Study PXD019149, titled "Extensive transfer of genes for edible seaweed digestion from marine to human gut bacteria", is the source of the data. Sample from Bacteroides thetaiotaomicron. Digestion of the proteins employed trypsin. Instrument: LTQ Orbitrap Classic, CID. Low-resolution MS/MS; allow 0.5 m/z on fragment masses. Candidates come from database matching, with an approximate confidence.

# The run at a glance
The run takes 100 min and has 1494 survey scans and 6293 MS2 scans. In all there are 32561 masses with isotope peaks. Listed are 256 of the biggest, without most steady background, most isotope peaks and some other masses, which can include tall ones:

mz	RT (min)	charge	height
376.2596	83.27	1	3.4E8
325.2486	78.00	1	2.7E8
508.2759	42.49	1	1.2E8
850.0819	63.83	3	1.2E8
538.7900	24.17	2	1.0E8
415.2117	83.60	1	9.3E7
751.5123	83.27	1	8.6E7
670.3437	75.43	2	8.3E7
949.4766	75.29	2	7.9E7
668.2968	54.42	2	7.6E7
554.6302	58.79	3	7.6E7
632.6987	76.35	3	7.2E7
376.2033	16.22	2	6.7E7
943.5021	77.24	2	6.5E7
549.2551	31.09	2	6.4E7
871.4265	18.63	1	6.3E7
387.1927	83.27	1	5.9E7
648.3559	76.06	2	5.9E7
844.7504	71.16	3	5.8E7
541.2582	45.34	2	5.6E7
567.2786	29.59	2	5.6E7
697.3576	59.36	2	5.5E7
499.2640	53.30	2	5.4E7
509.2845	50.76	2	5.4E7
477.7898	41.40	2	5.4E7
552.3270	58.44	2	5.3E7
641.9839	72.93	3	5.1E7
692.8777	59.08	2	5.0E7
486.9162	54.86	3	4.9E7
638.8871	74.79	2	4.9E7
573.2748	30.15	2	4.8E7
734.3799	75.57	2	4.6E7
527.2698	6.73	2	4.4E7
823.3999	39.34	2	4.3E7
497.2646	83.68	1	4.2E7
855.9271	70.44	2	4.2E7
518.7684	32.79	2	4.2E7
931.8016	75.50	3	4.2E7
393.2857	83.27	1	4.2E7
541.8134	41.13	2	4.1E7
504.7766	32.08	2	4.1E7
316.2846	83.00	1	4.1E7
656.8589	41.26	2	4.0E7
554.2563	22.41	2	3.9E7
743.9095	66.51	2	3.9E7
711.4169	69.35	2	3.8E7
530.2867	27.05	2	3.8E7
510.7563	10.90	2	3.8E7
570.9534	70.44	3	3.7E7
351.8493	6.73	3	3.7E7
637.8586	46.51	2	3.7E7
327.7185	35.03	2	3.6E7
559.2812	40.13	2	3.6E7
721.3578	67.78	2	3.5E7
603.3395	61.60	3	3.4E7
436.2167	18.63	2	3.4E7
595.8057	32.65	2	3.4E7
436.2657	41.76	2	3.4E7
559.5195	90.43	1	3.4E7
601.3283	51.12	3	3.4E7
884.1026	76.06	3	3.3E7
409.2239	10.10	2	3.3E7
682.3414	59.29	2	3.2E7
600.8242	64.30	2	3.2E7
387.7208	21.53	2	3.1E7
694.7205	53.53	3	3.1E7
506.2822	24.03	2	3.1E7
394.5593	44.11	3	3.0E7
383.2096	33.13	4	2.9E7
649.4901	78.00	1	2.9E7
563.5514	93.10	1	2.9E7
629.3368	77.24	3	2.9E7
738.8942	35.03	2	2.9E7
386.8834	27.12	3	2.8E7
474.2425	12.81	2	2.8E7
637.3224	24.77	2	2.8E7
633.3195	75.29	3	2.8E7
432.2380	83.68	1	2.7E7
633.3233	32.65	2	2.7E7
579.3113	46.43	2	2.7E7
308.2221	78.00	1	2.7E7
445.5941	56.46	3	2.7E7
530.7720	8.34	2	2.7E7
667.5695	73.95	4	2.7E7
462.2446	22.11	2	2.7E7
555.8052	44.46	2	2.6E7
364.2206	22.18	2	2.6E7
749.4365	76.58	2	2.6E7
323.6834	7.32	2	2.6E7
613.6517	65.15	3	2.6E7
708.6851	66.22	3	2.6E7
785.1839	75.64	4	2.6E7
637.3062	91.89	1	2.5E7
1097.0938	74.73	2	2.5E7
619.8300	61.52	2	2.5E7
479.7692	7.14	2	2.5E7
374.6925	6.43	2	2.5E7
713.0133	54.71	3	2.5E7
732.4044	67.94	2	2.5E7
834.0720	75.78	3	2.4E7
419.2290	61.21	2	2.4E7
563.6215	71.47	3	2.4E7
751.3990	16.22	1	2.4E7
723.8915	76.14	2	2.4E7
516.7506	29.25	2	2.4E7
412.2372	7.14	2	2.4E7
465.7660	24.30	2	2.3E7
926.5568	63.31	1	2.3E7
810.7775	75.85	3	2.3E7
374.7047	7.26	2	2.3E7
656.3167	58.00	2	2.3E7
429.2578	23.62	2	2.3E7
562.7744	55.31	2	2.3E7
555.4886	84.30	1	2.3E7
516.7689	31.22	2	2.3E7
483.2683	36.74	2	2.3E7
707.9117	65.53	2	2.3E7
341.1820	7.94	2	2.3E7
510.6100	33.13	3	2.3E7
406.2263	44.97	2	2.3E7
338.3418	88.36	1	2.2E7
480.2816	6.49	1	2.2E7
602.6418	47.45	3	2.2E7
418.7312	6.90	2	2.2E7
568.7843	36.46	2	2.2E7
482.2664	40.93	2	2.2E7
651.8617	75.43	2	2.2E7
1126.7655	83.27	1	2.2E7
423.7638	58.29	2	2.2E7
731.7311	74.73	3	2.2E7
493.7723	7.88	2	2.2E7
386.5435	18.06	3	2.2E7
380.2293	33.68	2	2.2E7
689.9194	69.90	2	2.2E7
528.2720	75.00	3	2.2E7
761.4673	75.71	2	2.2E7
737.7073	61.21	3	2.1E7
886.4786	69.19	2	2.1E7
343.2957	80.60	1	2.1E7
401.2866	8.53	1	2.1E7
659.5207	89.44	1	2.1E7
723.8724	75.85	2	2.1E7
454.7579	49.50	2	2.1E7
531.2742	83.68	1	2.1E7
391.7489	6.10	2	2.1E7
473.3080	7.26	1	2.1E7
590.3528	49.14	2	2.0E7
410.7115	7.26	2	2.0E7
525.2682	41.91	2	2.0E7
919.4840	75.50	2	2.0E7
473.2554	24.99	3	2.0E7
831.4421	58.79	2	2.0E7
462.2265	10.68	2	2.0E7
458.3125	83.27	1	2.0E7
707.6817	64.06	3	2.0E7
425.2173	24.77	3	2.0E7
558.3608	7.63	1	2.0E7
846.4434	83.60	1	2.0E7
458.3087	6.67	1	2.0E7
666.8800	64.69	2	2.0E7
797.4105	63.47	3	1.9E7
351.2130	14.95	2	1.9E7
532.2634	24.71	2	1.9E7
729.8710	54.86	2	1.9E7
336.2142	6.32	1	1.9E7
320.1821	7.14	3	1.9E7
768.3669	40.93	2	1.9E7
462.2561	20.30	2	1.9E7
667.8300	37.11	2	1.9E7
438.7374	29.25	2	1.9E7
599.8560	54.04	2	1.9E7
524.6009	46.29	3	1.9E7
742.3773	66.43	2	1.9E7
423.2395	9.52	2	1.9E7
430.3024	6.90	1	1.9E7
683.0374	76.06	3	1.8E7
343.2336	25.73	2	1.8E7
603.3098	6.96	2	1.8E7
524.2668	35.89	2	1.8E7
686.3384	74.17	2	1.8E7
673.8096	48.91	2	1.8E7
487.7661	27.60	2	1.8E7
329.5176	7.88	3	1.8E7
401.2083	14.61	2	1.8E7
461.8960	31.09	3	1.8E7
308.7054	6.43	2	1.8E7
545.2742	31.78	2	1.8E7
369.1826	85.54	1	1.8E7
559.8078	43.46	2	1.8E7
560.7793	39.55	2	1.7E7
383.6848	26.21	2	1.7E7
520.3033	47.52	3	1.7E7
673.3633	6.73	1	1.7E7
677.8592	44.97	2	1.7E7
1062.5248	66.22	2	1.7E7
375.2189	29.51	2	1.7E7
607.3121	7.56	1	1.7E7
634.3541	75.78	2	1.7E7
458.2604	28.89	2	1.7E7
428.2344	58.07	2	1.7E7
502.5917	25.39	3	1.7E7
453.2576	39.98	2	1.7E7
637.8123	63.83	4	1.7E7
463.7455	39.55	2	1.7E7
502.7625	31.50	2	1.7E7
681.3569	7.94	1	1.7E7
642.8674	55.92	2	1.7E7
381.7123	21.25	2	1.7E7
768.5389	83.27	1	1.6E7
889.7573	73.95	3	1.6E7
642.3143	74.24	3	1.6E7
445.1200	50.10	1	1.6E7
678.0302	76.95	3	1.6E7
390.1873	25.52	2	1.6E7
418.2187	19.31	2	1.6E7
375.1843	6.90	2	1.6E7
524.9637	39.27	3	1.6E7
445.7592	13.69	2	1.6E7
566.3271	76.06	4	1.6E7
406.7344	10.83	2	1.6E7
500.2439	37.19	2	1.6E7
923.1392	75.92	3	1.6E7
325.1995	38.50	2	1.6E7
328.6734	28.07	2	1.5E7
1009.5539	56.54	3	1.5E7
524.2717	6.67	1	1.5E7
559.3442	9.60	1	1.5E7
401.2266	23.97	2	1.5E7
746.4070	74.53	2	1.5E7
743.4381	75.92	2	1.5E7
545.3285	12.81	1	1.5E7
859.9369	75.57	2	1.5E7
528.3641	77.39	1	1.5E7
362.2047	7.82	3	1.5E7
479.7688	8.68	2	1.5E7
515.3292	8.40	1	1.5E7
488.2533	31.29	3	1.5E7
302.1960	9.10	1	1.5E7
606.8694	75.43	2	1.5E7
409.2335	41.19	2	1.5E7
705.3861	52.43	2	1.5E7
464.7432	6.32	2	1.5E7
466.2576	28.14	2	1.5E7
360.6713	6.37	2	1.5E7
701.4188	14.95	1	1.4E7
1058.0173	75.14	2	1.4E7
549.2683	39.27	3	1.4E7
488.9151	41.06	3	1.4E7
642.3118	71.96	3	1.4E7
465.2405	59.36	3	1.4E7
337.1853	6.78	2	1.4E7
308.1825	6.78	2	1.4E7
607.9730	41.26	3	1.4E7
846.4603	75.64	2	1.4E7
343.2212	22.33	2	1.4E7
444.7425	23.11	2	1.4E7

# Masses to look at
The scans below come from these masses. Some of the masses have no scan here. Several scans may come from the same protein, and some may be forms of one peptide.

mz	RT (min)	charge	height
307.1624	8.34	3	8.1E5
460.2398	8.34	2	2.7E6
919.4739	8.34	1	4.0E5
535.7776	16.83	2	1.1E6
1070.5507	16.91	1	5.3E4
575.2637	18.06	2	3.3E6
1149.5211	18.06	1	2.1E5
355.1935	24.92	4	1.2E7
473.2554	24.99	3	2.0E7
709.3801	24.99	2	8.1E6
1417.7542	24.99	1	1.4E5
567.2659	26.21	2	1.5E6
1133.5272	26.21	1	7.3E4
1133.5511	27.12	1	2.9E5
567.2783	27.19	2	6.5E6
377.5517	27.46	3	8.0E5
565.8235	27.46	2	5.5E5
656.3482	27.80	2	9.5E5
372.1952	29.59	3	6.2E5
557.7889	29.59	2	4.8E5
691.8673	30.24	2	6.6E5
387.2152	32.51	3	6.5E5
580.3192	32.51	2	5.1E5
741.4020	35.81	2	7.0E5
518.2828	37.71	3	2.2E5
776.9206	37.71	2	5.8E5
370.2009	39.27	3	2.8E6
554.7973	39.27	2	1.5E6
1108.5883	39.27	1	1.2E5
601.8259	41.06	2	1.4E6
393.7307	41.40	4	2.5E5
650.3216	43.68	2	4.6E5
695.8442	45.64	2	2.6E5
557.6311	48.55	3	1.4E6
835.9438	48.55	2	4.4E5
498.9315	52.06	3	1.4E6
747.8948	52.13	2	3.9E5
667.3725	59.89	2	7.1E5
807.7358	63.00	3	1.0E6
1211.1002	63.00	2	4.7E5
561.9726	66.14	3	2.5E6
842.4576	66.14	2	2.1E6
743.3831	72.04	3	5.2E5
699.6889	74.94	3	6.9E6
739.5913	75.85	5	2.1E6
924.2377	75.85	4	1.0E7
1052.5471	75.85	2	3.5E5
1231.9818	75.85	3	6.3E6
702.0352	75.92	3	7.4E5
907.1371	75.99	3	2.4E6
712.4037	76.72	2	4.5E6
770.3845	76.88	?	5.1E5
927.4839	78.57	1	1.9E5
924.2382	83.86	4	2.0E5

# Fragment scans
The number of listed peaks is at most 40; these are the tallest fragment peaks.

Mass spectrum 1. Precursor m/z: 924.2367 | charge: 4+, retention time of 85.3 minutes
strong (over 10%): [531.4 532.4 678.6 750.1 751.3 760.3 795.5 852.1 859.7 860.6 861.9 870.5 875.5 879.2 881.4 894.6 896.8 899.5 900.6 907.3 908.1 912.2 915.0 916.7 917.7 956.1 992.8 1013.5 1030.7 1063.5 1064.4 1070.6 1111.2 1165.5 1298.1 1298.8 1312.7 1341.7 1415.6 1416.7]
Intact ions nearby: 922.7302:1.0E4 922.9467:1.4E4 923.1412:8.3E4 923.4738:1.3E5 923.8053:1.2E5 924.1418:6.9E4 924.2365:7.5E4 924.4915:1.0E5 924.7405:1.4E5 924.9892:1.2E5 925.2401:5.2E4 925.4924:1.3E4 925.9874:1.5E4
What each peak is: 1013.5: y11, 1070.6: y12, 870.5: b8, 795.5: b14 2+, 852.1: b15 2+, 1312.7: b26 2+, 899.5: y10-NH3, 916.7: b16 2+ or y10
Sequence: EVNELATILKEEYGIEPAAAAVAVAAGPAAGAAAVEEK [60%] or other [40%]
From: Large ribosomal subunit protein bL12 (rplL, Q8A468), if the peptide is right

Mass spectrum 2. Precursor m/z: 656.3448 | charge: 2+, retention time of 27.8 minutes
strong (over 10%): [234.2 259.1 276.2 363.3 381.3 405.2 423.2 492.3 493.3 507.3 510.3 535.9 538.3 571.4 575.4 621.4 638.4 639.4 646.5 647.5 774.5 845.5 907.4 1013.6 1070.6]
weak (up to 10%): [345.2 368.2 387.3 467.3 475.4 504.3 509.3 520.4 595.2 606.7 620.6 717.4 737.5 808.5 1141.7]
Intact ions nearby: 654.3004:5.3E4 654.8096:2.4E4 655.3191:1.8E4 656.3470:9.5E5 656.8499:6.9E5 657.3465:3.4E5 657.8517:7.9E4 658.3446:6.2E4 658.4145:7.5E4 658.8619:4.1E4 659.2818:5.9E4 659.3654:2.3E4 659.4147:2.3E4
What each peak is: 276.2: y2, 405.2: y3, 504.3: y4, 575.4: y5, 646.5: y6, 717.4: y7, 774.5: y8, 845.5: y9, 423.2: y9 2+, 1013.6: y11, 507.3: y11 2+, 1070.6: y12, 535.9: y12 2+, 1141.7: y13, 571.4: y13 2+, 467.3: b6, 538.3: b7, 595.2: b8, 737.5: b10, 808.5: b11, 907.4: b12, 259.1: y2-NH3, 387.3: y3-H2O, 520.4: b7-H2O, 368.2: a5, 510.3: a7, 647.5: precursor-H2O 2+
Sequence: VAAGPAAGAAAVEEK [90%]
From: Large ribosomal subunit protein bL12 (rplL, Q8A468)

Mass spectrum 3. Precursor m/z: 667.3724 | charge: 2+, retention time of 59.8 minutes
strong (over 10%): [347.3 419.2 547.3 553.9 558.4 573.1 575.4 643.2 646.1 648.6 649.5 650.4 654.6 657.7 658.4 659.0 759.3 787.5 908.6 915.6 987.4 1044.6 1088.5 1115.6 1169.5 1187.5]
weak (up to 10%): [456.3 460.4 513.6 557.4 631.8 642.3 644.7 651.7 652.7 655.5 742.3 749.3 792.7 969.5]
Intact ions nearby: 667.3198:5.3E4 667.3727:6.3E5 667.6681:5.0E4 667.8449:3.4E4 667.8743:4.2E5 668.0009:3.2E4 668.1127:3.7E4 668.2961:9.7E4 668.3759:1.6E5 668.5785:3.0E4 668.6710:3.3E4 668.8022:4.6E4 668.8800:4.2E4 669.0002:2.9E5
What each peak is: 347.3: y3, 460.4: y4, 575.4: y5, 787.5: y7, 915.6: y8, 1044.6: y9, 1115.6: y10, 631.8: y11 2+, 419.2: b4, 547.3: b5, 759.3: b7, 987.4: b9, 1088.5: b10, 1187.5: b11, 557.4: y5-H2O, 642.3: b6-H2O, 742.3: b7-NH3, 969.5: b9-H2O, 558.4: y10 2+ or y5-NH3
Sequence: AFAEQLVN[Deamidated]LTVK [98%]
From: Large ribosomal subunit protein bL12 (rplL, Q8A468)

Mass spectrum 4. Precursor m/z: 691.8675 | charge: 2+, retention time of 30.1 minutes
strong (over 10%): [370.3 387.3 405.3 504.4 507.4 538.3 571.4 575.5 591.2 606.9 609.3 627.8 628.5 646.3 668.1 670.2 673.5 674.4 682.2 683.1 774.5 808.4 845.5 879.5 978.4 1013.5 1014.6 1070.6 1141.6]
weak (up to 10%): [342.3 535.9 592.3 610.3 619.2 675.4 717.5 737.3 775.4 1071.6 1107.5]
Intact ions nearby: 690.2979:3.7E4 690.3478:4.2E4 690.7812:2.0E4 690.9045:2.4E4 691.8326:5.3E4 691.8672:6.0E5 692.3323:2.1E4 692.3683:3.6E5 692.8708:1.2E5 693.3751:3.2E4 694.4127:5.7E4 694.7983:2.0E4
Relative to scan 2, the neutral mass is about 71.05 Da heavier. Recurring here: scan 2's y8, y9, y11, y11 2+, y12, y12 2+, y13 and y13 2+. Shifted by that mass: that scan's b6 to 538.3 (b7 here), b7 to 609.3 (b8 here), b10 to 808.4 (b11 here), b11 to 879.5 (b12 here), b12 to 978.4 (b13 here).
What each peak is: 405.3: y3, 504.4: y4, 646.3: y6, 717.5: y7, 774.5: y8, 845.5: y9, 1013.5: y11, 507.4: y11 2+, 1070.6: y12, 535.9: y12 2+, 1141.6: y13, 571.4: y13 2+, 606.9: y14 2+, 370.3: b5, 538.3: b7, 609.3: b8, 737.3: b10, 808.4: b11, 879.5: b12, 978.4: b13, 1107.5: b14, 342.3: a5, 683.1: precursor-H2O 2+, 610.3: b8 iso1, 775.4: y8 iso1, 1014.6: y11 iso1, 1071.6: y12 iso1
Sequence: AVAAGPAAGAAAVEEK [99%]
From: Large ribosomal subunit protein bL12 (rplL, Q8A468)

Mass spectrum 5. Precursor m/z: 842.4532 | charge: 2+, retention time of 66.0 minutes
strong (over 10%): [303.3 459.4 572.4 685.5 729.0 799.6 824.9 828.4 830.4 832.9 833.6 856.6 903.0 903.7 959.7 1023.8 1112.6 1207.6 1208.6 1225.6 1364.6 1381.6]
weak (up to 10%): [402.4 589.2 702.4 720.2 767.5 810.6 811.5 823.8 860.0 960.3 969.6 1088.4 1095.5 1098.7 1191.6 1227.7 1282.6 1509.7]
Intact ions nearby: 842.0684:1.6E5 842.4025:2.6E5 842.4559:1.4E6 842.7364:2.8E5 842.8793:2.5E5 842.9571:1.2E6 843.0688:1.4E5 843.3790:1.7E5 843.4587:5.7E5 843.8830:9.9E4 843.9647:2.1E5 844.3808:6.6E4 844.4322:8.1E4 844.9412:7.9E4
What each peak is: 303.3: y2, 402.4: y3, 459.4: y4, 572.4: y5, 685.5: y6, 799.6: y7, 856.6: y8, 969.6: y9, 1098.7: y10, 1227.7: y11, 729.0: y13 2+, 828.4: b7, 1112.6: b10, 1225.6: b11, 1381.6: b13, 1509.7: b14, 720.2: y13-H2O 2+, 810.6: b7-H2O, 1095.5: b10-NH3, 1208.6: b11-NH3, 833.6: precursor-H2O 2+
Sequence: NLTQEELGNLIGVQR [99%]
From: Helix-turn-helix transcriptional regulator (GAN91_28030, A0A6I0PUP9)

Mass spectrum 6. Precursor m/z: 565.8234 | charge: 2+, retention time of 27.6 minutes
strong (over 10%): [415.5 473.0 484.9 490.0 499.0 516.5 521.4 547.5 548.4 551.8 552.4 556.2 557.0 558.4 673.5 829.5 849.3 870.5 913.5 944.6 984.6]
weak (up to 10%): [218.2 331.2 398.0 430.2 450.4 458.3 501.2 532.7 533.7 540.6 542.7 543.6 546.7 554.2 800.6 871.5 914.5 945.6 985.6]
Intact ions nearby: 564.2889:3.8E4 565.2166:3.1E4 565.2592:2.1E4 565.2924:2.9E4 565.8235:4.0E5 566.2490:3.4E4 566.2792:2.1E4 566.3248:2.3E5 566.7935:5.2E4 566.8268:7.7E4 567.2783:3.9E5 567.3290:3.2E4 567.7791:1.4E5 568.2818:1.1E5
What each peak is: 218.2: y2, 430.2: y4, 558.4: y5, 673.5: y6, 829.5: y8, 415.5: y8 2+, 944.6: y9, 473.0: y9 2+, 516.5: y10 2+, 458.3: b5, 913.5: b9, 984.6: b10, 557.0: precursor-H2O 2+, 914.5: b9 iso1, 945.6: y9 iso1, 985.6: b10 iso1
Sequence: VSDGVDKVIAK [99%]
From: Addiction module toxin, Txe/YoeB family (BatF92_48000, A0A139L1B5)

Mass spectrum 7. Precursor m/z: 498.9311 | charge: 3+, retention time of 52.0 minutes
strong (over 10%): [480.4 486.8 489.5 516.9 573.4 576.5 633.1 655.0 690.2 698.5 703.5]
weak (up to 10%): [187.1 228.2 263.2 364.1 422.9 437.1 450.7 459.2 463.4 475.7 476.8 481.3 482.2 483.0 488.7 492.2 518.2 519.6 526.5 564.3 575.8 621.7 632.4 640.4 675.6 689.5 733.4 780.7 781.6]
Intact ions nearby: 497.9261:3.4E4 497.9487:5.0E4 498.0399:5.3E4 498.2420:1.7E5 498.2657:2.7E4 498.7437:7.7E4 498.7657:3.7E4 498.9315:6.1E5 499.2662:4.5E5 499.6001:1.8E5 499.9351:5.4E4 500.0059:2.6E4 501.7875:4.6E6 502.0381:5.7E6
What each peak is: 459.2: y8 2+, 516.9: y9 2+, 573.4: y10 2+, 655.0: y11 2+, 437.1: y11 3+, 698.5: y12 2+, 187.1: b2, 463.4: b4
Sequence: VSYLDISDGKLER [90%]
From: Uncharacterized protein (GAN91_28050, A0A6I0T0T7)

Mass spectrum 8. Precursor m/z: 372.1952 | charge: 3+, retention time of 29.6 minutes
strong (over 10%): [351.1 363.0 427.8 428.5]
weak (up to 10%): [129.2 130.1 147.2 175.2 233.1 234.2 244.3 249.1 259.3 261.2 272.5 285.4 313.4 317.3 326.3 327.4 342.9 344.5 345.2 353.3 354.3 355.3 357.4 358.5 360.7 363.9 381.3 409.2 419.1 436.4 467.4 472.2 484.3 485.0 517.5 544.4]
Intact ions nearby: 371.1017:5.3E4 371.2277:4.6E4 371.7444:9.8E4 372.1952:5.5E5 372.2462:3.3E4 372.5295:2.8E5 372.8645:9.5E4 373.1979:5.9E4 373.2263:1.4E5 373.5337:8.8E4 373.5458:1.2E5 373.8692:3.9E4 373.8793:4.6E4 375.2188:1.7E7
What each peak is: 147.2: y1, 544.4: y4, 427.8: y7 2+, 261.2: b2, 472.2: b4, 436.4: b7 2+, 129.2: y1-H2O, 233.1: a2
Sequence: M[Oxidation]LPNVYHPK [99%]
From: (4Fe-4S)-binding protein (KHY35_07440, A0A943DMM7)

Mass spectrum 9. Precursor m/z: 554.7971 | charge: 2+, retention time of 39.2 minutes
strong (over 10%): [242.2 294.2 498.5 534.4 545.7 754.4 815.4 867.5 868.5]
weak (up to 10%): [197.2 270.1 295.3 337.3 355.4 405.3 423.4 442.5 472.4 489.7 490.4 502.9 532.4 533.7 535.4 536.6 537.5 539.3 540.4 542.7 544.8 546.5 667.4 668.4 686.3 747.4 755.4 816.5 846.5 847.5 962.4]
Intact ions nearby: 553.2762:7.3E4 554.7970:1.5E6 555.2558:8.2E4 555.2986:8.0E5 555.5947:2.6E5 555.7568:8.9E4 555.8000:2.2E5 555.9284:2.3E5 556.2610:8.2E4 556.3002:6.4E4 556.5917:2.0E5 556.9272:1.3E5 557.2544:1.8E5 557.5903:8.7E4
What each peak is: 294.2: y2, 667.4: y5, 754.4: y6, 867.5: y7, 498.5: y8 2+, 242.2: b2, 355.4: b3, 442.5: b4, 686.3: b6, 815.4: b7, 962.4: b8, 405.3: y3-H2O, 534.4: y4-H2O, 337.3: b3-H2O, 539.3: b5-H2O, 545.7: precursor-H2O 2+, 535.4: y4-H2O iso1, 755.4: y6 iso1, 816.5: b7 iso1, 868.5: y7 iso1
Sequence: LKLSDEEFK [99%]
From: HIT family protein (DW011_12845, A0A1H7VLV8)

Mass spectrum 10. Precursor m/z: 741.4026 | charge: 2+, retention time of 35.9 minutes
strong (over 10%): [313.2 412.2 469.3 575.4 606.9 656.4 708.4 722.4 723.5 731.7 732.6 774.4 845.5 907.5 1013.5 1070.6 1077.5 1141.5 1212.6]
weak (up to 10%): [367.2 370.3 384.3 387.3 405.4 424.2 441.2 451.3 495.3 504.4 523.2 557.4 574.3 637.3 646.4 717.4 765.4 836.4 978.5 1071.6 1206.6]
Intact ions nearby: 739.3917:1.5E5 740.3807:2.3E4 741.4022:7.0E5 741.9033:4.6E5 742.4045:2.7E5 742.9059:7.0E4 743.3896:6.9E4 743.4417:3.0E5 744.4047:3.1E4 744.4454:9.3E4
Relative to scan 4, the neutral mass is about 99.07 Da heavier. Shared peaks include that scan's y6, y7, y8, y9, y11, y12, y13 and y14 2+. Moved by the same mass: scan 4's b5 to 469.3 (b6 here), b7 to 637.3 (b8 here), b8 to 708.4 (b9 here), b10 to 836.4 (b11 here), b11 to 907.5 (b12 here).
What each peak is: 405.4: y3, 504.4: y4, 575.4: y5, 646.4: y6, 717.4: y7, 774.4: y8, 845.5: y9, 1013.5: y11, 1070.6: y12, 1141.5: y13, 1212.6: y14, 606.9: y14 2+, 656.4: y15 2+, 412.2: b5, 469.3: b6, 637.3: b8, 708.4: b9, 765.4: b10, 836.4: b11, 907.5: b12, 978.5: b13, 1077.5: b14, 1206.6: b15, 557.4: y5-H2O, 451.3: b6-H2O, 313.2: a4, 384.3: a5, 441.2: a6, 732.6: precursor-H2O 2+, 1071.6: y12 iso1
Sequence: VAVAAGPAAGAAAVEEK [99%]
From: Large ribosomal subunit protein bL12 (rplL, Q8A468)

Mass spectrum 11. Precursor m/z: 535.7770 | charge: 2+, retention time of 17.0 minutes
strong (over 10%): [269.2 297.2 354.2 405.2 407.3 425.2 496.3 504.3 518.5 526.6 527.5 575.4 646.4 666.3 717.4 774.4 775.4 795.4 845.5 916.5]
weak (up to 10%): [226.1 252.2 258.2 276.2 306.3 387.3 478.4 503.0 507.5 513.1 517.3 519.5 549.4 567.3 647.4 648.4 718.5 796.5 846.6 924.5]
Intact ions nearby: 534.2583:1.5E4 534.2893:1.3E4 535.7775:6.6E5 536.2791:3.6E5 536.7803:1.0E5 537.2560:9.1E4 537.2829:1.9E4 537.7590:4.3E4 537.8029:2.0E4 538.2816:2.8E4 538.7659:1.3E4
Compared with scan 2, this peptide measures about 241.14 Da lighter. The peaks in common include that scan's y3, y4, y5, y6, y7, y8, y9 and y11 2+. Moved by the same mass: scan 2's b6 to 226.1 (b3 here), b7 to 297.2 (b4 here), b8 to 354.2 (b5 here), b10 to 496.3 (b7 here), b11 to 567.3 (b8 here).
What each peak is: 276.2: y2, 405.2: y3, 504.3: y4, 575.4: y5, 646.4: y6, 717.4: y7, 774.4: y8, 845.5: y9, 916.5: y10, 507.5: y11 2+, 226.1: b3, 297.2: b4, 354.2: b5, 425.2: b6, 496.3: b7, 567.3: b8, 666.3: b9, 795.4: b10, 924.5: b11, 258.2: y2-H2O, 387.3: y3-H2O, 407.3: b6-H2O, 478.4: b7-H2O, 549.4: b8-H2O, 269.2: a4, 526.6: precursor-H2O 2+, 647.4: y6 iso1, 718.5: y7 iso1, 775.4: y8 iso1, 796.5: b10 iso1, 846.6: y9 iso1
Sequence: GPAAGAAAVEEK [99%]
From: Large ribosomal subunit protein bL12 (rplL, Q8A468)

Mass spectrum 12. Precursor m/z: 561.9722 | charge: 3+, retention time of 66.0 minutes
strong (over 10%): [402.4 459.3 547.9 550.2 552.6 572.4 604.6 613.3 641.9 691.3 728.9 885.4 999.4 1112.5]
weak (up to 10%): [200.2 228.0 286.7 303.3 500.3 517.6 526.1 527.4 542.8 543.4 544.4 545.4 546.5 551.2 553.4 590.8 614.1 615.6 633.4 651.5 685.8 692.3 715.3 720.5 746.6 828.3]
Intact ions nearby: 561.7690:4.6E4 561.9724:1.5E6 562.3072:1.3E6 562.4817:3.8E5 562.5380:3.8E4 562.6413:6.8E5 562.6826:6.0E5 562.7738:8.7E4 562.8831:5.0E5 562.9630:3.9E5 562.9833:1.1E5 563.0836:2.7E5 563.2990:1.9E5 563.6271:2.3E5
Same neutral mass as scan 5, in a different charge state and at about the same time. Recurring here: that scan's b7, b10, y2, y3, y4, y5 and y13 2+.
What each peak is: 303.3: y2, 402.4: y3, 459.3: y4, 572.4: y5, 286.7: y5 2+, 550.2: y10 2+, 728.9: y13 2+, 228.0: b2, 715.3: b6, 828.3: b7, 885.4: b8, 999.4: b9, 500.3: b9 2+, 1112.5: b10, 613.3: b11 2+, 641.9: b12 2+, 691.3: b13 2+, 547.9: b10-H2O 2+, 604.6: b11-H2O 2+, 746.6: b14-H2O 2+, 200.2: a2
Sequence: NLTQEELGNLIGVQR [99%]
From: Helix-turn-helix transcriptional regulator (GAN91_28030, A0A6I0PUP9)

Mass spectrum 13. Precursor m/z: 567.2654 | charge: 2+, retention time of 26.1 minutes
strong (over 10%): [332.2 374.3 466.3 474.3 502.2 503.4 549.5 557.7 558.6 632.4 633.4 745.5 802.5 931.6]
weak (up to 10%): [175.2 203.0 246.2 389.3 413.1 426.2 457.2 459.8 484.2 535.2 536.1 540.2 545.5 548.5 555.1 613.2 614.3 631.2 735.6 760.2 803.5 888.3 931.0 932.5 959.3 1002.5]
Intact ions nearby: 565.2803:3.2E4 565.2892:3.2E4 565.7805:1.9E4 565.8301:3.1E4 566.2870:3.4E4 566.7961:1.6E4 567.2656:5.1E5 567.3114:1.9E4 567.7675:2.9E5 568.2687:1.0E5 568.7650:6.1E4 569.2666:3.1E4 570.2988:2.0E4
What each peak is: 246.2: y2, 374.3: y3, 503.4: y4, 632.4: y5, 745.5: y6, 802.5: y7, 931.6: y8, 466.3: y8 2+, 1002.5: y9, 203.0: b2, 332.2: b3, 389.3: b4, 631.2: b6, 888.3: b8, 959.3: b9, 457.2: y8-H2O 2+, 484.2: b5-H2O, 613.2: b6-H2O, 474.3: a5, 502.2: b5 or y9 2+, 558.6: precursor-H2O 2+, 633.4: y5 iso1, 803.5: y7 iso1, 932.5: y8 iso1
Sequence: MAEGIEEQAR [99%]
From: RidA family protein (K0H07_26100, A0AAW4ZIJ5)

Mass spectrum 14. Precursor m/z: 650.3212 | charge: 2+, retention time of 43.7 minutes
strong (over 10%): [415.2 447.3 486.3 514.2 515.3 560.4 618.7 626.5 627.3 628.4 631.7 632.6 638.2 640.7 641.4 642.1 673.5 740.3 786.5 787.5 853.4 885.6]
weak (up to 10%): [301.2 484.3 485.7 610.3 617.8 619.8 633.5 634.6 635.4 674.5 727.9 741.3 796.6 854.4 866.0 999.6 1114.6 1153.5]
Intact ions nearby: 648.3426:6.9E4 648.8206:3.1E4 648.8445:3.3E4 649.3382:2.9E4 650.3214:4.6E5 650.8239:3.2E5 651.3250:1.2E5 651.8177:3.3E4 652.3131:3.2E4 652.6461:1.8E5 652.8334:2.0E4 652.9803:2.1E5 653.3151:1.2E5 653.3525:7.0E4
What each peak is: 560.4: y5, 999.6: y8, 301.2: b2, 740.3: b5, 1153.5: b9, 641.4: precursor-H2O 2+, 741.3: b5 iso1
Sequence: YHLYYNALDK [25%] or other [75%]
From: Beta-galactosidase (BatF92_00550, A0A679H8Q9), if the peptide is right

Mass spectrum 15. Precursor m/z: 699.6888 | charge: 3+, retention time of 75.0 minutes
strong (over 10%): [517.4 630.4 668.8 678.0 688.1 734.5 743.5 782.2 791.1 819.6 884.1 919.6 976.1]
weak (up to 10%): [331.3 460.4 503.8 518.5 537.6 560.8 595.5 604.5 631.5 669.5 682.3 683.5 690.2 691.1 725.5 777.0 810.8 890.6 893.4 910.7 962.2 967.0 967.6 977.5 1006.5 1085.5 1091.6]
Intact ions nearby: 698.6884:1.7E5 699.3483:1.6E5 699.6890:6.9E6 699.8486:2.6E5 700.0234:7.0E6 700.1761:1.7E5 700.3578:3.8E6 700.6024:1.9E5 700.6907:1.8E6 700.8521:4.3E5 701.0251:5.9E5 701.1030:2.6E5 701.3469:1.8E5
What each peak is: 331.3: y3, 460.4: y4, 517.4: y5, 630.4: y6, 743.5: y7, 890.6: y8, 977.5: y9, 1091.6: y10, 893.4: b7, 1006.5: b8, 503.8: b8 2+, 560.8: b9 2+, 604.5: b10 2+, 678.0: b11 2+, 734.5: b12 2+, 791.1: b13 2+, 819.6: b14 2+, 884.1: b15 2+, 919.6: b16 2+, 976.1: b17 2+, 537.6: y10-H2O 2+, 962.2: y17-H2O 2+, 595.5: b10-H2O 2+, 668.8: b11-H2O 2+, 782.2: b13-H2O 2+, 910.7: b16-H2O 2+, 967.0: b17-H2O 2+, 725.5: y7-H2O or b12-H2O 2+, 518.5: y5 iso1, 631.5: y6 iso1
Sequence: RDAYEEELNSFLIGEAIK [99%]
From: Helix-turn-helix transcriptional regulator (GAN91_28030, A0A6I0PUP9)

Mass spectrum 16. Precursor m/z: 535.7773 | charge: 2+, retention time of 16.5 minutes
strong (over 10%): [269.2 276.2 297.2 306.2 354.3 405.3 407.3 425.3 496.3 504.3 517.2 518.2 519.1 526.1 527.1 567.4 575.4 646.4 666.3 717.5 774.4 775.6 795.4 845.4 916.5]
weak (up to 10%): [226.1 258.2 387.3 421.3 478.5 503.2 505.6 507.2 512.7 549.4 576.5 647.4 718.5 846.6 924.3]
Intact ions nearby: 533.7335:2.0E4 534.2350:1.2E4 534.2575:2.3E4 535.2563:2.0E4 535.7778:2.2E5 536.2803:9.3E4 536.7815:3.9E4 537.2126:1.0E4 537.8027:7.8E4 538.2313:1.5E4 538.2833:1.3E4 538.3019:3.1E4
The same precursor as scan 11 and at about the same time. Recurring here: scan 11's y4, y5, y6, y7, y8, y9, y10 and y11 2+.
What each peak is: 276.2: y2, 405.3: y3, 504.3: y4, 575.4: y5, 646.4: y6, 717.5: y7, 774.4: y8, 845.4: y9, 916.5: y10, 507.2: y11 2+, 226.1: b3, 297.2: b4, 354.3: b5, 425.3: b6, 496.3: b7, 567.4: b8, 666.3: b9, 795.4: b10, 258.2: y2-H2O, 387.3: y3-H2O, 407.3: b6-H2O, 549.4: b8-H2O, 269.2: a4, 527.1: precursor-H2O 2+, 576.5: y5 iso1, 647.4: y6 iso1, 718.5: y7 iso1, 775.6: y8 iso1, 846.6: y9 iso1
Sequence: GPAAGAAAVEEK [99%]
From: Large ribosomal subunit protein bL12 (rplL, Q8A468)

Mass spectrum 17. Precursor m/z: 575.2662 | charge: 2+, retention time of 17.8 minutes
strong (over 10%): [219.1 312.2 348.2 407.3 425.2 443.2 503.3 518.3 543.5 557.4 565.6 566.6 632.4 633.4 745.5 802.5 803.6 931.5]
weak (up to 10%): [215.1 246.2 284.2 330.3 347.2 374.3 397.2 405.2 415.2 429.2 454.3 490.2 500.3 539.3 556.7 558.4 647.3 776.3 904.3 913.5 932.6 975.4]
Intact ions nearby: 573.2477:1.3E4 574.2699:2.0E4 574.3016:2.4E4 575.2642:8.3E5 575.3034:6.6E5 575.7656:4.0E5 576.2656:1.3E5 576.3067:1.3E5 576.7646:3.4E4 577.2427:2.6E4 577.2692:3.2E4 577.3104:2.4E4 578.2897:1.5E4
Relative to scan 13, this peptide measures about 16.00 Da heavier. Shared peaks include that scan's y2, y3, y4, y5, y6, y7 and y8. Moved by the same mass: that scan's b2 to 219.1, b3 to 348.2, b4 to 405.2, b6 to 647.3, b8 to 904.3.
What each peak is: 246.2: y2, 374.3: y3, 503.3: y4, 632.4: y5, 745.5: y6, 802.5: y7, 931.5: y8, 219.1: b2, 348.2: b3, 405.2: b4, 518.3: b5, 647.3: b6, 776.3: b7, 904.3: b8, 975.4: b9, 913.5: y8-H2O, 500.3: b5-H2O, 566.6: precursor-H2O 2+, 633.4: y5 iso1, 803.6: y7 iso1, 932.6: y8 iso1
Sequence: M[Oxidation]AEGIEEQAR [99%]
From: RidA family protein (K0H07_26100, A0AAW4ZIJ5)

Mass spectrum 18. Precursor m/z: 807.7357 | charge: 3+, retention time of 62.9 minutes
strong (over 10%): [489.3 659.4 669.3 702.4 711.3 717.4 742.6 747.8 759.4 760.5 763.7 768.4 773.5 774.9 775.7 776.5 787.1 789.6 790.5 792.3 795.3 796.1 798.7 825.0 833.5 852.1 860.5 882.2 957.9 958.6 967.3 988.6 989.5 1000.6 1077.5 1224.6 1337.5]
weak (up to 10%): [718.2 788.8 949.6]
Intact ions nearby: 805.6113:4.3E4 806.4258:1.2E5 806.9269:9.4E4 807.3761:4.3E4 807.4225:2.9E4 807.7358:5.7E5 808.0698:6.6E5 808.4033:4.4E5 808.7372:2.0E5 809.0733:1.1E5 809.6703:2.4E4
What each peak is: 489.3: y5, 702.4: y7, 773.5: y8, 1000.6: y10, 717.4: y14 2+, 882.2: y17 2+, 659.4: b7, 988.6: b10, 711.3: b14 2+, 768.4: b15 2+, 825.0: b16 2+, 860.5: b17 2+, 967.3: b19 2+, 759.4: b15-H2O 2+
Sequence: GTTQGTITDIDGNFNLANVPSSAK [90%]
From: SusC/RagA family TonB-linked outer membrane protein (BatF92_35430, A0A679HBT3)

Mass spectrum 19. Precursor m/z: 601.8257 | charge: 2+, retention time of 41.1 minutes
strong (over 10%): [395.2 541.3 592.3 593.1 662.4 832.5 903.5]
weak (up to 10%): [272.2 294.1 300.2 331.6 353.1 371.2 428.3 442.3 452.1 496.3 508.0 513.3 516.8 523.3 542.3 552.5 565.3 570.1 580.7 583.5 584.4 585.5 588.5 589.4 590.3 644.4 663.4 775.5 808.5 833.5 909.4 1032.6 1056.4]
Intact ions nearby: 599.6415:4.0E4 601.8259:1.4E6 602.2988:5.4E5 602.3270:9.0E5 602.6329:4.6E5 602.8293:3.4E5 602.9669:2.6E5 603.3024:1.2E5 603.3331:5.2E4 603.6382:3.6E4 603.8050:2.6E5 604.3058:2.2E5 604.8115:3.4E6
What each peak is: 294.1: y2, 395.2: y3, 565.3: y5, 662.4: y6, 331.6: y6 2+, 775.5: y7, 832.5: y8, 903.5: y9, 1032.6: y10, 516.8: y10 2+, 552.5: y11 2+, 300.2: b3, 371.2: b4, 428.3: b5, 541.3: b6, 808.5: b9, 909.4: b10, 644.4: y6-H2O, 353.1: b4-H2O, 523.3: b6-H2O, 272.2: a3, 513.3: a6, 593.1: precursor-H2O 2+, 542.3: b6 iso1, 663.4: y6 iso1, 833.5: y8 iso1
Sequence: VAEAGLPGITM[Oxidation]K [99%]
From: Uncharacterized protein (GAN91_28050, A0A6I0T0T7)

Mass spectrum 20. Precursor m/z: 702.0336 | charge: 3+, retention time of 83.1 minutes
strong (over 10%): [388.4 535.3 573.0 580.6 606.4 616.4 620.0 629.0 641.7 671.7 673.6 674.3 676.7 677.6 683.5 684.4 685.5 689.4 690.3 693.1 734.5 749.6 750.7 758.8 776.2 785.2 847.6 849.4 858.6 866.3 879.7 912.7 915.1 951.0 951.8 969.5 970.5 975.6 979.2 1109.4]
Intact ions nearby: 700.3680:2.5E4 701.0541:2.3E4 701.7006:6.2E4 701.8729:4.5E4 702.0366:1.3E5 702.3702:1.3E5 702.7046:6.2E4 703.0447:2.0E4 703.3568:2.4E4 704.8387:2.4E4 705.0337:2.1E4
What each peak is: 388.4: y3, 535.3: y4, 606.4: y5, 734.5: y6, 847.6: y7, 975.6: y8, 689.4: y12 2+, 912.7: b8, 629.0: b11 2+, 685.5: b12 2+, 749.6: b13 2+, 785.2: b14 2+, 858.6: b15 2+, 915.1: b16 2+, 979.2: b17 2+, 620.0: b11-H2O 2+, 849.4: b15-H2O 2+
Sequence: IQSIHFDASEQLQAFIQK selected as M+1 [90%]
From: Sigma-54 modulation protein (BT_2741, Q8A462)

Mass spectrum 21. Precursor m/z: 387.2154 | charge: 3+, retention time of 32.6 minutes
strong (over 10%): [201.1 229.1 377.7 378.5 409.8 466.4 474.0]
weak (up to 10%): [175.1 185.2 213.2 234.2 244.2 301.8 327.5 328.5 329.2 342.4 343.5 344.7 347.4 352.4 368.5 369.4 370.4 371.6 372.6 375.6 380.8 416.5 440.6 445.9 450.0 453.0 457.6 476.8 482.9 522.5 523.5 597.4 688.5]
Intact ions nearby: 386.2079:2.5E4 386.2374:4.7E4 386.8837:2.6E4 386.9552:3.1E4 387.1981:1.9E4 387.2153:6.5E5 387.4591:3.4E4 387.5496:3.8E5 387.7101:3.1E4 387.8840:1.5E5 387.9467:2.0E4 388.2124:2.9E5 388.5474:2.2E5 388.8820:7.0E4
What each peak is: 234.2: y2, 409.8: y7 2+, 466.4: y8 2+, 229.1: b2, 342.4: b3, 201.1: a2
Sequence: DLLNKDNISK [98%]
From: DUF4923 family protein (GAN93_10580, A0A0P0FAX9)

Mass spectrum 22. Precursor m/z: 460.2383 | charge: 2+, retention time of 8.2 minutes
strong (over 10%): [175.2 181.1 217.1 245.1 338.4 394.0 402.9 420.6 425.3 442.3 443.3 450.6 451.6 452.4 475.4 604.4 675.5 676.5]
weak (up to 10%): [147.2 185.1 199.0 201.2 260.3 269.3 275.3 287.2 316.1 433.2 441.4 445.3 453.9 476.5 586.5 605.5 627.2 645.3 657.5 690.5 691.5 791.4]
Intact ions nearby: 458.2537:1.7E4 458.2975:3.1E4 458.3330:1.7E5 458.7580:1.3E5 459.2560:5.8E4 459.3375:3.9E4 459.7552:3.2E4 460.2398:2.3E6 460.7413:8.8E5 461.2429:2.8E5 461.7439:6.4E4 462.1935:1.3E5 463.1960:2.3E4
What each peak is: 147.2: y1, 275.3: y2, 475.4: y4, 604.4: y5, 675.5: y6, 338.4: y6 2+, 402.9: y7 2+, 245.1: b2, 316.1: b3, 445.3: b4, 645.3: b6, 586.5: y5-H2O, 657.5: y6-H2O, 394.0: y7-H2O 2+, 217.1: a2, 451.6: precursor-H2O 2+, 476.5: y4 iso1, 605.5: y5 iso1, 676.5: y6 iso1
Sequence: DEAESLKK [99%]
From: Large ribosomal subunit protein bL12 (rplL, Q8A468)

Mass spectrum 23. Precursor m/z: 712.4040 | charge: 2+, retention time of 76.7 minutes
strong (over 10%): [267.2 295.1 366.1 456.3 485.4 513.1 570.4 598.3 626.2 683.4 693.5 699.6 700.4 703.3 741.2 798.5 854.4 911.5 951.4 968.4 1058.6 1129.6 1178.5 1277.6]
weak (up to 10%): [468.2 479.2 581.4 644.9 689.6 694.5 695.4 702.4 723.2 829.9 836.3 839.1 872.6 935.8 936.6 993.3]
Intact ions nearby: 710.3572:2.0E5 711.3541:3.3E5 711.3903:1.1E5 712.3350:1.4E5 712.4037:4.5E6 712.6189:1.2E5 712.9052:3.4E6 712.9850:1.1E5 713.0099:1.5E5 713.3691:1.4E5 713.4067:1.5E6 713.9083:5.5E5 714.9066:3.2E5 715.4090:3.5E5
What each peak is: 570.4: y5, 683.4: y6, 798.5: y7, 911.5: y8, 1058.6: y9, 1129.6: y10, 295.1: b2, 366.1: b3, 513.1: b4, 626.2: b5, 741.2: b6, 854.4: b7, 968.4: b8, 1178.5: b10, 1277.6: b11, 723.2: b6-H2O, 836.3: b7-H2O, 951.4: b8-NH3, 267.2: a2, 485.4: a4, 598.3: a5, 456.3: y4 or y8 2+, 703.3: precursor-H2O 2+
Sequence: FFAFLDINPLVK [99%]
From: HIT family protein (DW011_12845, A0A1H7VLV8)

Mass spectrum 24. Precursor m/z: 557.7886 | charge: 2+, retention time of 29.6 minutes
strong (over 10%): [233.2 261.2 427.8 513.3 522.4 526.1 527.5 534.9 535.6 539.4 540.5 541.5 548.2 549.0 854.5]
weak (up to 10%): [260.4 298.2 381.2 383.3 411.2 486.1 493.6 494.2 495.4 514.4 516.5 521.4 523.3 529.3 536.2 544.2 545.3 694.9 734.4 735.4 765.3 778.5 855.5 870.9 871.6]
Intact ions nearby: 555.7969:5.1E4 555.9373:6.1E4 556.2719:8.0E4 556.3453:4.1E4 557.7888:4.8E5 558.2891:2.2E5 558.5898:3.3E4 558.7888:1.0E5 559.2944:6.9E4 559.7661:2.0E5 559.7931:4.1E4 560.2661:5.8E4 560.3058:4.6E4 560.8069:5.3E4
What each peak is: 381.2: y3, 544.2: y4, 854.5: y7, 261.2: b2, 734.4: b6, 871.6: b7, 233.2: a2, 855.5: y7 iso1
Sequence: M[Oxidation]LPNVYHPK [90%]
From: (4Fe-4S)-binding protein (KHY35_07440, A0A943DMM7)

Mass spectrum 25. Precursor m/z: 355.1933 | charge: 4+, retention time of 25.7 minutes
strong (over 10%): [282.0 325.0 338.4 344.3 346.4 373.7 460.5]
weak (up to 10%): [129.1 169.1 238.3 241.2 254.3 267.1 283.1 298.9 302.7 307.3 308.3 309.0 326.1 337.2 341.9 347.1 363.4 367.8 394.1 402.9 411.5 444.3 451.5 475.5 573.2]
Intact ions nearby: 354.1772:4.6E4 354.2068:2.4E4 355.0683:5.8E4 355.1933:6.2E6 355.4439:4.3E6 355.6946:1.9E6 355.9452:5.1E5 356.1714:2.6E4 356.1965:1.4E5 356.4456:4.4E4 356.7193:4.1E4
Against scan 22, the neutral mass is about 498.28 Da heavier. The peaks in common include scan 22's y4, y6 2+ and y7 2+.
What each peak is: 475.5: y4, 238.3: y4 2+, 338.4: y6 2+, 402.9: y7 2+, 460.5: y8 2+, 307.3: y8 3+, 373.7: y10 3+, 411.5: y11 3+, 129.1: y1-H2O, 169.1: b2-H2O, 282.0: b3-H2O, 298.9: b6-H2O 2+, 363.4: b7-H2O 2+
Sequence: EGLAKDEAESLKK [99%]
From: Large ribosomal subunit protein bL12 (rplL, Q8A468)

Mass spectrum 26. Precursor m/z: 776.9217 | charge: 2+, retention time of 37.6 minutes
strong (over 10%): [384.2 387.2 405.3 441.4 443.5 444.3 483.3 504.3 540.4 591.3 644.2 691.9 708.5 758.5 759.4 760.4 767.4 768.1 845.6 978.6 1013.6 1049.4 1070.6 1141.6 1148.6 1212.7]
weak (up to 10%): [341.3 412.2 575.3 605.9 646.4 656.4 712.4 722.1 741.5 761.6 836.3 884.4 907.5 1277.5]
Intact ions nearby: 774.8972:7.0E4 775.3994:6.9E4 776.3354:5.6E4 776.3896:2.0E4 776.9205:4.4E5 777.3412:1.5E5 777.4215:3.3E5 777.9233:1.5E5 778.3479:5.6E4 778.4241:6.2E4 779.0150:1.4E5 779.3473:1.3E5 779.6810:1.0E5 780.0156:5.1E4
Relative to scan 10, the neutral mass is about 71.04 Da heavier. Recurring here: that scan's y5, y6, y9, y11, y12, y13, y14 and y15 2+. Moved by the same mass: that scan's b5 to 483.3 (b6 here), b6 to 540.4 (b7 here), b8 to 708.5 (b9 here), b11 to 907.5 (b12 here), b12 to 978.6 (b13 here).
What each peak is: 405.3: y3, 504.3: y4, 575.3: y5, 646.4: y6, 845.6: y9, 1013.6: y11, 1070.6: y12, 1141.6: y13, 1212.7: y14, 656.4: y15 2+, 691.9: y16 2+, 741.5: y17 2+, 341.3: b4, 412.2: b5, 483.3: b6, 540.4: b7, 708.5: b9, 907.5: b12, 978.6: b13, 1148.6: b15, 1277.5: b16, 387.2: y3-H2O, 768.1: precursor-H2O 2+
Sequence: AVAVAAGPAAGAAAVEEK [99%]
From: Large ribosomal subunit protein bL12 (rplL, Q8A468)

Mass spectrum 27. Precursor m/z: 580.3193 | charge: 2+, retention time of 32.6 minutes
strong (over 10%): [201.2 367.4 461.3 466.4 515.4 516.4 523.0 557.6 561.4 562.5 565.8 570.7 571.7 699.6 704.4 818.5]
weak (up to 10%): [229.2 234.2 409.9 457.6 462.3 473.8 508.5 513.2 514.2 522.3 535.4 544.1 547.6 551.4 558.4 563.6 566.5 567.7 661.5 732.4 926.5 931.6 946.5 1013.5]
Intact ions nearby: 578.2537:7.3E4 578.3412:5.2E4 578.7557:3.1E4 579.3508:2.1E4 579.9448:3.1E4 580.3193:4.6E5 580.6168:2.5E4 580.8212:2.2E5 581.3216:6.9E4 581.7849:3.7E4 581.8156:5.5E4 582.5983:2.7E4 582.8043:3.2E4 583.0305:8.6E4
The same neutral mass as scan 21, at another charge and at about the same time. Recurring here: that scan's b2, y2, y7 2+ and y8 2+.
What each peak is: 234.2: y2, 461.3: y4, 704.4: y6, 818.5: y7, 409.9: y7 2+, 931.6: y8, 466.4: y8 2+, 523.0: y9 2+, 229.2: b2, 926.5: b8, 1013.5: b9, 201.2: a2, 571.7: precursor-H2O 2+, 462.3: y4 iso1
Sequence: DLLNKDNISK [99%]
From: DUF4923 family protein (GAN93_10580, A0A0P0FAX9)

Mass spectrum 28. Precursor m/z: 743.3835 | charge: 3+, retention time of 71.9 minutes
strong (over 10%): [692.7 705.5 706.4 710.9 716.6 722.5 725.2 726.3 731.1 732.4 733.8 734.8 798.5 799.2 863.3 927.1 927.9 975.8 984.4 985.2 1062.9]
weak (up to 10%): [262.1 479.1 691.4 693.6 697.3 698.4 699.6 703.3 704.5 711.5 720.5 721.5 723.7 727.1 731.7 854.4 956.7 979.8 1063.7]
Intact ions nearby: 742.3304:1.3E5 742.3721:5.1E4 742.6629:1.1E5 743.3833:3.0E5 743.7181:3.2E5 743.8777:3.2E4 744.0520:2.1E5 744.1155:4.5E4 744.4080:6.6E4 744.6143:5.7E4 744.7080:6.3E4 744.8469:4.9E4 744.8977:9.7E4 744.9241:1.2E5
What each peak is: 956.7: y9, 479.1: y9 2+, 692.7: y13 2+, 798.5: y15 2+, 863.3: y16 2+, 927.1: y17 2+, 984.4: y18 2+, 262.1: b2, 732.4: b6, 705.5: b12 2+ or y19 3+
Sequence: NM[Oxidation]NQEVLSQLVHLSQSAVSK [90%]
From: Helix-turn-helix transcriptional regulator (KHY35_10930, A0A0P0EZM2)

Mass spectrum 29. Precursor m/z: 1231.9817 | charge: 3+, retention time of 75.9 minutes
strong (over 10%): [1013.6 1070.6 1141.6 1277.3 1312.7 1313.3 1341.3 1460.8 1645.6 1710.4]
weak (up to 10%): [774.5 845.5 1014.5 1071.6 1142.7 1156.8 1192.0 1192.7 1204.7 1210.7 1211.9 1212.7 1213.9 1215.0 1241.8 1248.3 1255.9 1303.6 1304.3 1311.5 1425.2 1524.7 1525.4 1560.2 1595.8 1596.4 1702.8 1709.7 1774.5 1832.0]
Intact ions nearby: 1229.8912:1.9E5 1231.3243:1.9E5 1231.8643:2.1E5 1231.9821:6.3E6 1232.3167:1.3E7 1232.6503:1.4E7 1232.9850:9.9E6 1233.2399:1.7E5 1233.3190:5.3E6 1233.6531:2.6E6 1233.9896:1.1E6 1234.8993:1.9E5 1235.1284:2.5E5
Relative to scan 26, the neutral mass is about 2141.09 Da heavier. Shared peaks include that scan's y9, y11, y12, y13 and y14.
What each peak is: 774.5: y8, 845.5: y9, 1013.6: y11, 1070.6: y12, 1141.6: y13, 1212.7: y14, 1832.0: b16, 1156.8: b22 2+, 1241.8: b24 2+, 1277.3: b25 2+, 1312.7: b26 2+, 1341.3: b27 2+, 1425.2: b29 2+, 1595.8: b34 2+, 1645.6: b35 2+, 1710.4: b36 2+, 1014.5: y11 iso1, 1142.7: y13 iso1
Sequence: EVNELATILKEEYGIEPAAAAVAVAAGPAAGAAAVEEK [90%]
From: Large ribosomal subunit protein bL12 (rplL, Q8A468)

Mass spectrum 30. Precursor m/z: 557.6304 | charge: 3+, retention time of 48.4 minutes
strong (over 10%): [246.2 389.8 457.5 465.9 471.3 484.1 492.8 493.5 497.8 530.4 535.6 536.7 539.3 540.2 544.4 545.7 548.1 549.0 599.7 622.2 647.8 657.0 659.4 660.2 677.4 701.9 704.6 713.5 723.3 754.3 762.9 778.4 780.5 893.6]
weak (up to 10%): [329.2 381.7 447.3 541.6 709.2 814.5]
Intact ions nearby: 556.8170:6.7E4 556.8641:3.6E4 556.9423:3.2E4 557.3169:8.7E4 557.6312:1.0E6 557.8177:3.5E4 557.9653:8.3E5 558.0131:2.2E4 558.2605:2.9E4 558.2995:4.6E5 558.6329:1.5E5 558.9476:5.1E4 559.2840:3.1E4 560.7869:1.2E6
What each peak is: 246.2: y2, 530.4: y5, 677.4: y6, 778.4: y7, 389.8: y7 2+, 622.2: b5, 723.3: b6, 780.5: b7, 893.6: b8, 447.3: b8 2+, 497.8: b9 2+, 599.7: b11 2+, 657.0: b12 2+, 713.5: b13 2+, 762.9: b14 2+, 659.4: y6-H2O, 704.6: b13-H2O 2+
Sequence: HILEETGLTM[Oxidation]GNIVK [99%]
From: RidA family protein (K0H07_26100, A0AAW4ZIJ5)

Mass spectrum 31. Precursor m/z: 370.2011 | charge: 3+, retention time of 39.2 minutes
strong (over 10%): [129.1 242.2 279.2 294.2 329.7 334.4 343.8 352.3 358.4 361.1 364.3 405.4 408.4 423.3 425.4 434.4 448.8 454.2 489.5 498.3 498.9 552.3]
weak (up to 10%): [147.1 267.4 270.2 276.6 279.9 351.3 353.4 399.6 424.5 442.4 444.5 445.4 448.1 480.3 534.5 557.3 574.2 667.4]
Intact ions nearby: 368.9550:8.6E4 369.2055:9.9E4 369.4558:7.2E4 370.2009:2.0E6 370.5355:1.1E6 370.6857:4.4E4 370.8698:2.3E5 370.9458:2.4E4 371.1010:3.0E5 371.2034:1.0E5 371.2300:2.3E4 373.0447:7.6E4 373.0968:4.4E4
Same neutral mass as scan 9, in a different charge state and at about the same time. Recurring here: that scan's b2, b4, y2, y5 and y8 2+.
What each peak is: 147.1: y1, 294.2: y2, 423.3: y3, 552.3: y4, 276.6: y4 2+, 667.4: y5, 334.4: y5 2+, 434.4: y7 2+, 498.3: y8 2+, 242.2: b2, 442.4: b4, 557.3: b5, 279.2: b5 2+, 343.8: b6 2+, 408.4: b7 2+, 129.1: y1-H2O, 405.4: y3-H2O, 489.5: y8-H2O 2+, 270.2: b5-H2O 2+, 425.4: y7-H2O 2+ or b4-NH3, 364.3: precursor-H2O 3+, 424.5: y3 iso1
Sequence: LKLSDEEFK [99%]
From: HIT family protein (DW011_12845, A0A1H7VLV8)

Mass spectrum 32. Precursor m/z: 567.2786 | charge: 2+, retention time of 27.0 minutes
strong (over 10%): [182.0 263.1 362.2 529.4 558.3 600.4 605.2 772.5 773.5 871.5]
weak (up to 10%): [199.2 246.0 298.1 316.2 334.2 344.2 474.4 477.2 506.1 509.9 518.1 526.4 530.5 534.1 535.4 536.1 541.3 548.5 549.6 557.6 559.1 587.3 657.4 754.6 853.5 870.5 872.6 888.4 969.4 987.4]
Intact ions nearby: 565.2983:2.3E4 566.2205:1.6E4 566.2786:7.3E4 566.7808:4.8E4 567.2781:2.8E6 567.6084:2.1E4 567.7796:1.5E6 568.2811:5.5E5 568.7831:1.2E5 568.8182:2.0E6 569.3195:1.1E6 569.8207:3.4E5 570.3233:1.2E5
What each peak is: 529.4: y5, 600.4: y6, 657.4: y7, 772.5: y8, 871.5: y9, 509.9: y10 2+, 263.1: b2, 362.2: b3, 477.2: b4, 534.1: b5, 605.2: b6, 888.4: b9, 987.4: b10, 754.6: y8-H2O, 853.5: y9-H2O, 344.2: b3-H2O, 587.3: b6-H2O, 870.5: b9-H2O, 969.4: b10-H2O, 334.2: a3, 558.3: precursor-H2O 2+, 530.5: y5 iso1, 773.5: y8 iso1, 872.6: y9 iso1
Sequence: DM[Oxidation]VDGAPSVVK [99%]
From: Large ribosomal subunit protein bL12 (rplL, Q8A468)

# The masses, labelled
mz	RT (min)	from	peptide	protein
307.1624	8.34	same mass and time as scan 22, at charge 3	DEAESLKK	rplL
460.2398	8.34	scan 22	DEAESLKK	rplL
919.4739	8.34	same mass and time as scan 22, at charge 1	DEAESLKK	rplL
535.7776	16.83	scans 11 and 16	GPAAGAAAVEEK	rplL
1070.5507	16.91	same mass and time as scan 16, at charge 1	GPAAGAAAVEEK	rplL
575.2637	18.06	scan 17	M[Oxidation]AEGIEEQAR	RidA family protein (A0AAW4ZIJ5)
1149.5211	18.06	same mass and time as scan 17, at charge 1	M[Oxidation]AEGIEEQAR	RidA family protein (A0AAW4ZIJ5)
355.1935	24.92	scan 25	EGLAKDEAESLKK	rplL
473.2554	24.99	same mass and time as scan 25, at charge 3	EGLAKDEAESLKK	rplL
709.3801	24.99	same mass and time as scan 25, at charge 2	EGLAKDEAESLKK	rplL
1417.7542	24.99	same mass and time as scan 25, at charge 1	EGLAKDEAESLKK	rplL
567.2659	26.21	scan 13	MAEGIEEQAR	RidA family protein (A0AAW4ZIJ5)
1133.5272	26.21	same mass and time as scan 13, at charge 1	MAEGIEEQAR	RidA family protein (A0AAW4ZIJ5)
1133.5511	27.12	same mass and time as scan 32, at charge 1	DM[Oxidation]VDGAPSVVK	rplL
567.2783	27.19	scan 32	DM[Oxidation]VDGAPSVVK	rplL
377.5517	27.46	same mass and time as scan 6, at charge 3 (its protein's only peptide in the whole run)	VSDGVDKVIAK	Addiction module toxin, Txe/YoeB family (A0A139L1B5) (rests on one peptide)
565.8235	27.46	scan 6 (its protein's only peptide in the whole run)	VSDGVDKVIAK	Addiction module toxin, Txe/YoeB family (A0A139L1B5) (rests on one peptide)
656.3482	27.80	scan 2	VAAGPAAGAAAVEEK	rplL
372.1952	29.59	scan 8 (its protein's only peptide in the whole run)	M[Oxidation]LPNVYHPK	(4Fe-4S)-binding protein (A0A943DMM7) (rests on one peptide)
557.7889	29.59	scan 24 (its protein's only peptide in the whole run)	M[Oxidation]LPNVYHPK	(4Fe-4S)-binding protein (A0A943DMM7) (rests on one peptide)
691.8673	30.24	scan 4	AVAAGPAAGAAAVEEK	rplL
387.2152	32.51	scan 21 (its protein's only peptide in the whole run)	DLLNKDNISK	DUF4923 family protein (A0A0P0FAX9) (rests on one peptide)
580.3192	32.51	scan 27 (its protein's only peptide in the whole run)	DLLNKDNISK	DUF4923 family protein (A0A0P0FAX9) (rests on one peptide)
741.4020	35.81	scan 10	VAVAAGPAAGAAAVEEK	rplL
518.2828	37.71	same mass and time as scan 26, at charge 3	AVAVAAGPAAGAAAVEEK	rplL
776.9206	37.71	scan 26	AVAVAAGPAAGAAAVEEK	rplL
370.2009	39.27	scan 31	LKLSDEEFK	HIT family protein (A0A1H7VLV8)
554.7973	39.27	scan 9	LKLSDEEFK	HIT family protein (A0A1H7VLV8)
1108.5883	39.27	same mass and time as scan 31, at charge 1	LKLSDEEFK	HIT family protein (A0A1H7VLV8)
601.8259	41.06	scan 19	VAEAGLPGITM[Oxidation]K	Uncharacterized protein (A0A6I0T0T7)
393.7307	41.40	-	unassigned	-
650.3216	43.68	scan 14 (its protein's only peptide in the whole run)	YHLYYNALDK (only a guess)	Beta-galactosidase (A0A679H8Q9), if the peptide is right (rests on one peptide)
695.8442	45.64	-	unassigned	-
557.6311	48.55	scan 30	HILEETGLTM[Oxidation]GNIVK	RidA family protein (A0AAW4ZIJ5)
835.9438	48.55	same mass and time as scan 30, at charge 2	HILEETGLTM[Oxidation]GNIVK	RidA family protein (A0AAW4ZIJ5)
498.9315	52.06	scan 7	VSYLDISDGKLER	Uncharacterized protein (A0A6I0T0T7)
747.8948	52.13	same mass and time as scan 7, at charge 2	VSYLDISDGKLER	Uncharacterized protein (A0A6I0T0T7)
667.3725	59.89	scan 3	AFAEQLVN[Deamidated]LTVK	rplL
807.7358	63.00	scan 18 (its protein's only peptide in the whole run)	GTTQGTITDIDGNFNLANVPSSAK	SusC/RagA family TonB-linked outer membrane protein (A0A679HBT3) (rests on one peptide)
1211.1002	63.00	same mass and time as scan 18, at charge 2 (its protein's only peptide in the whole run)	GTTQGTITDIDGNFNLANVPSSAK	SusC/RagA family TonB-linked outer membrane protein (A0A679HBT3) (rests on one peptide)
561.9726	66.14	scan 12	NLTQEELGNLIGVQR	Helix-turn-helix transcriptional regulator (A0A6I0PUP9)
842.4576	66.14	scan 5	NLTQEELGNLIGVQR	Helix-turn-helix transcriptional regulator (A0A6I0PUP9)
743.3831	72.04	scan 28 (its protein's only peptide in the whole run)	NM[Oxidation]NQEVLSQLVHLSQSAVSK	Helix-turn-helix transcriptional regulator (A0A0P0EZM2) (rests on one peptide)
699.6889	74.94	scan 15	RDAYEEELNSFLIGEAIK	Helix-turn-helix transcriptional regulator (A0A6I0PUP9)
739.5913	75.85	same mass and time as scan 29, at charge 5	EVNELATILKEEYGIEPAAAAVAVAAGPAAGAAAVEEK	rplL
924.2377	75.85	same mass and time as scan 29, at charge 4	EVNELATILKEEYGIEPAAAAVAVAAGPAAGAAAVEEK	rplL
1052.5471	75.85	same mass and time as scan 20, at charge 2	IQSIHFDASEQLQAFIQK selected as M+1	Sigma-54 modulation protein (Q8A462)
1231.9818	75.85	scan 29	EVNELATILKEEYGIEPAAAAVAVAAGPAAGAAAVEEK	rplL
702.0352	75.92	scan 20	IQSIHFDASEQLQAFIQK selected as M+1	Sigma-54 modulation protein (Q8A462)
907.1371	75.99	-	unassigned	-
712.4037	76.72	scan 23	FFAFLDINPLVK	HIT family protein (A0A1H7VLV8)
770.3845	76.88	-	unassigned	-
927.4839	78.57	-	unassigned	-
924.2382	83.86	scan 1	EVNELATILKEEYGIEPAAAAVAVAAGPAAGAAAVEEK (uncertain)	rplL, if the peptide is right

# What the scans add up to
- Scans 2, 3, 4, 10, 11, 16, 22, 25, 26, 29 and 32: 10 peptides of Large ribosomal subunit protein bL12 (rplL, Q8A468). These scans cover residues 6-55 and 89-112 of its 124 residues. Scan 1 may belong here too.
- Scans 5, 12 and 15: 2 peptides of Helix-turn-helix transcriptional regulator (GAN91_28030, A0A6I0PUP9). These scans cover residues 25-42 and 49-63 of its 104 residues.
- Scans 7 and 19: 2 peptides of Uncharacterized protein (GAN91_28050, A0A6I0T0T7). These scans cover residues 119-143 of its 551 residues.
- Scans 9, 23 and 31: 2 peptides of HIT family protein (DW011_12845, A0A1H7VLV8). These scans cover residues 24-35 and 112-120 of its 130 residues.
- Scans 13, 17 and 30: 2 peptides of RidA family protein (K0H07_26100, A0AAW4ZIJ5). These scans cover residues 42-51 and 59-73 of its 124 residues.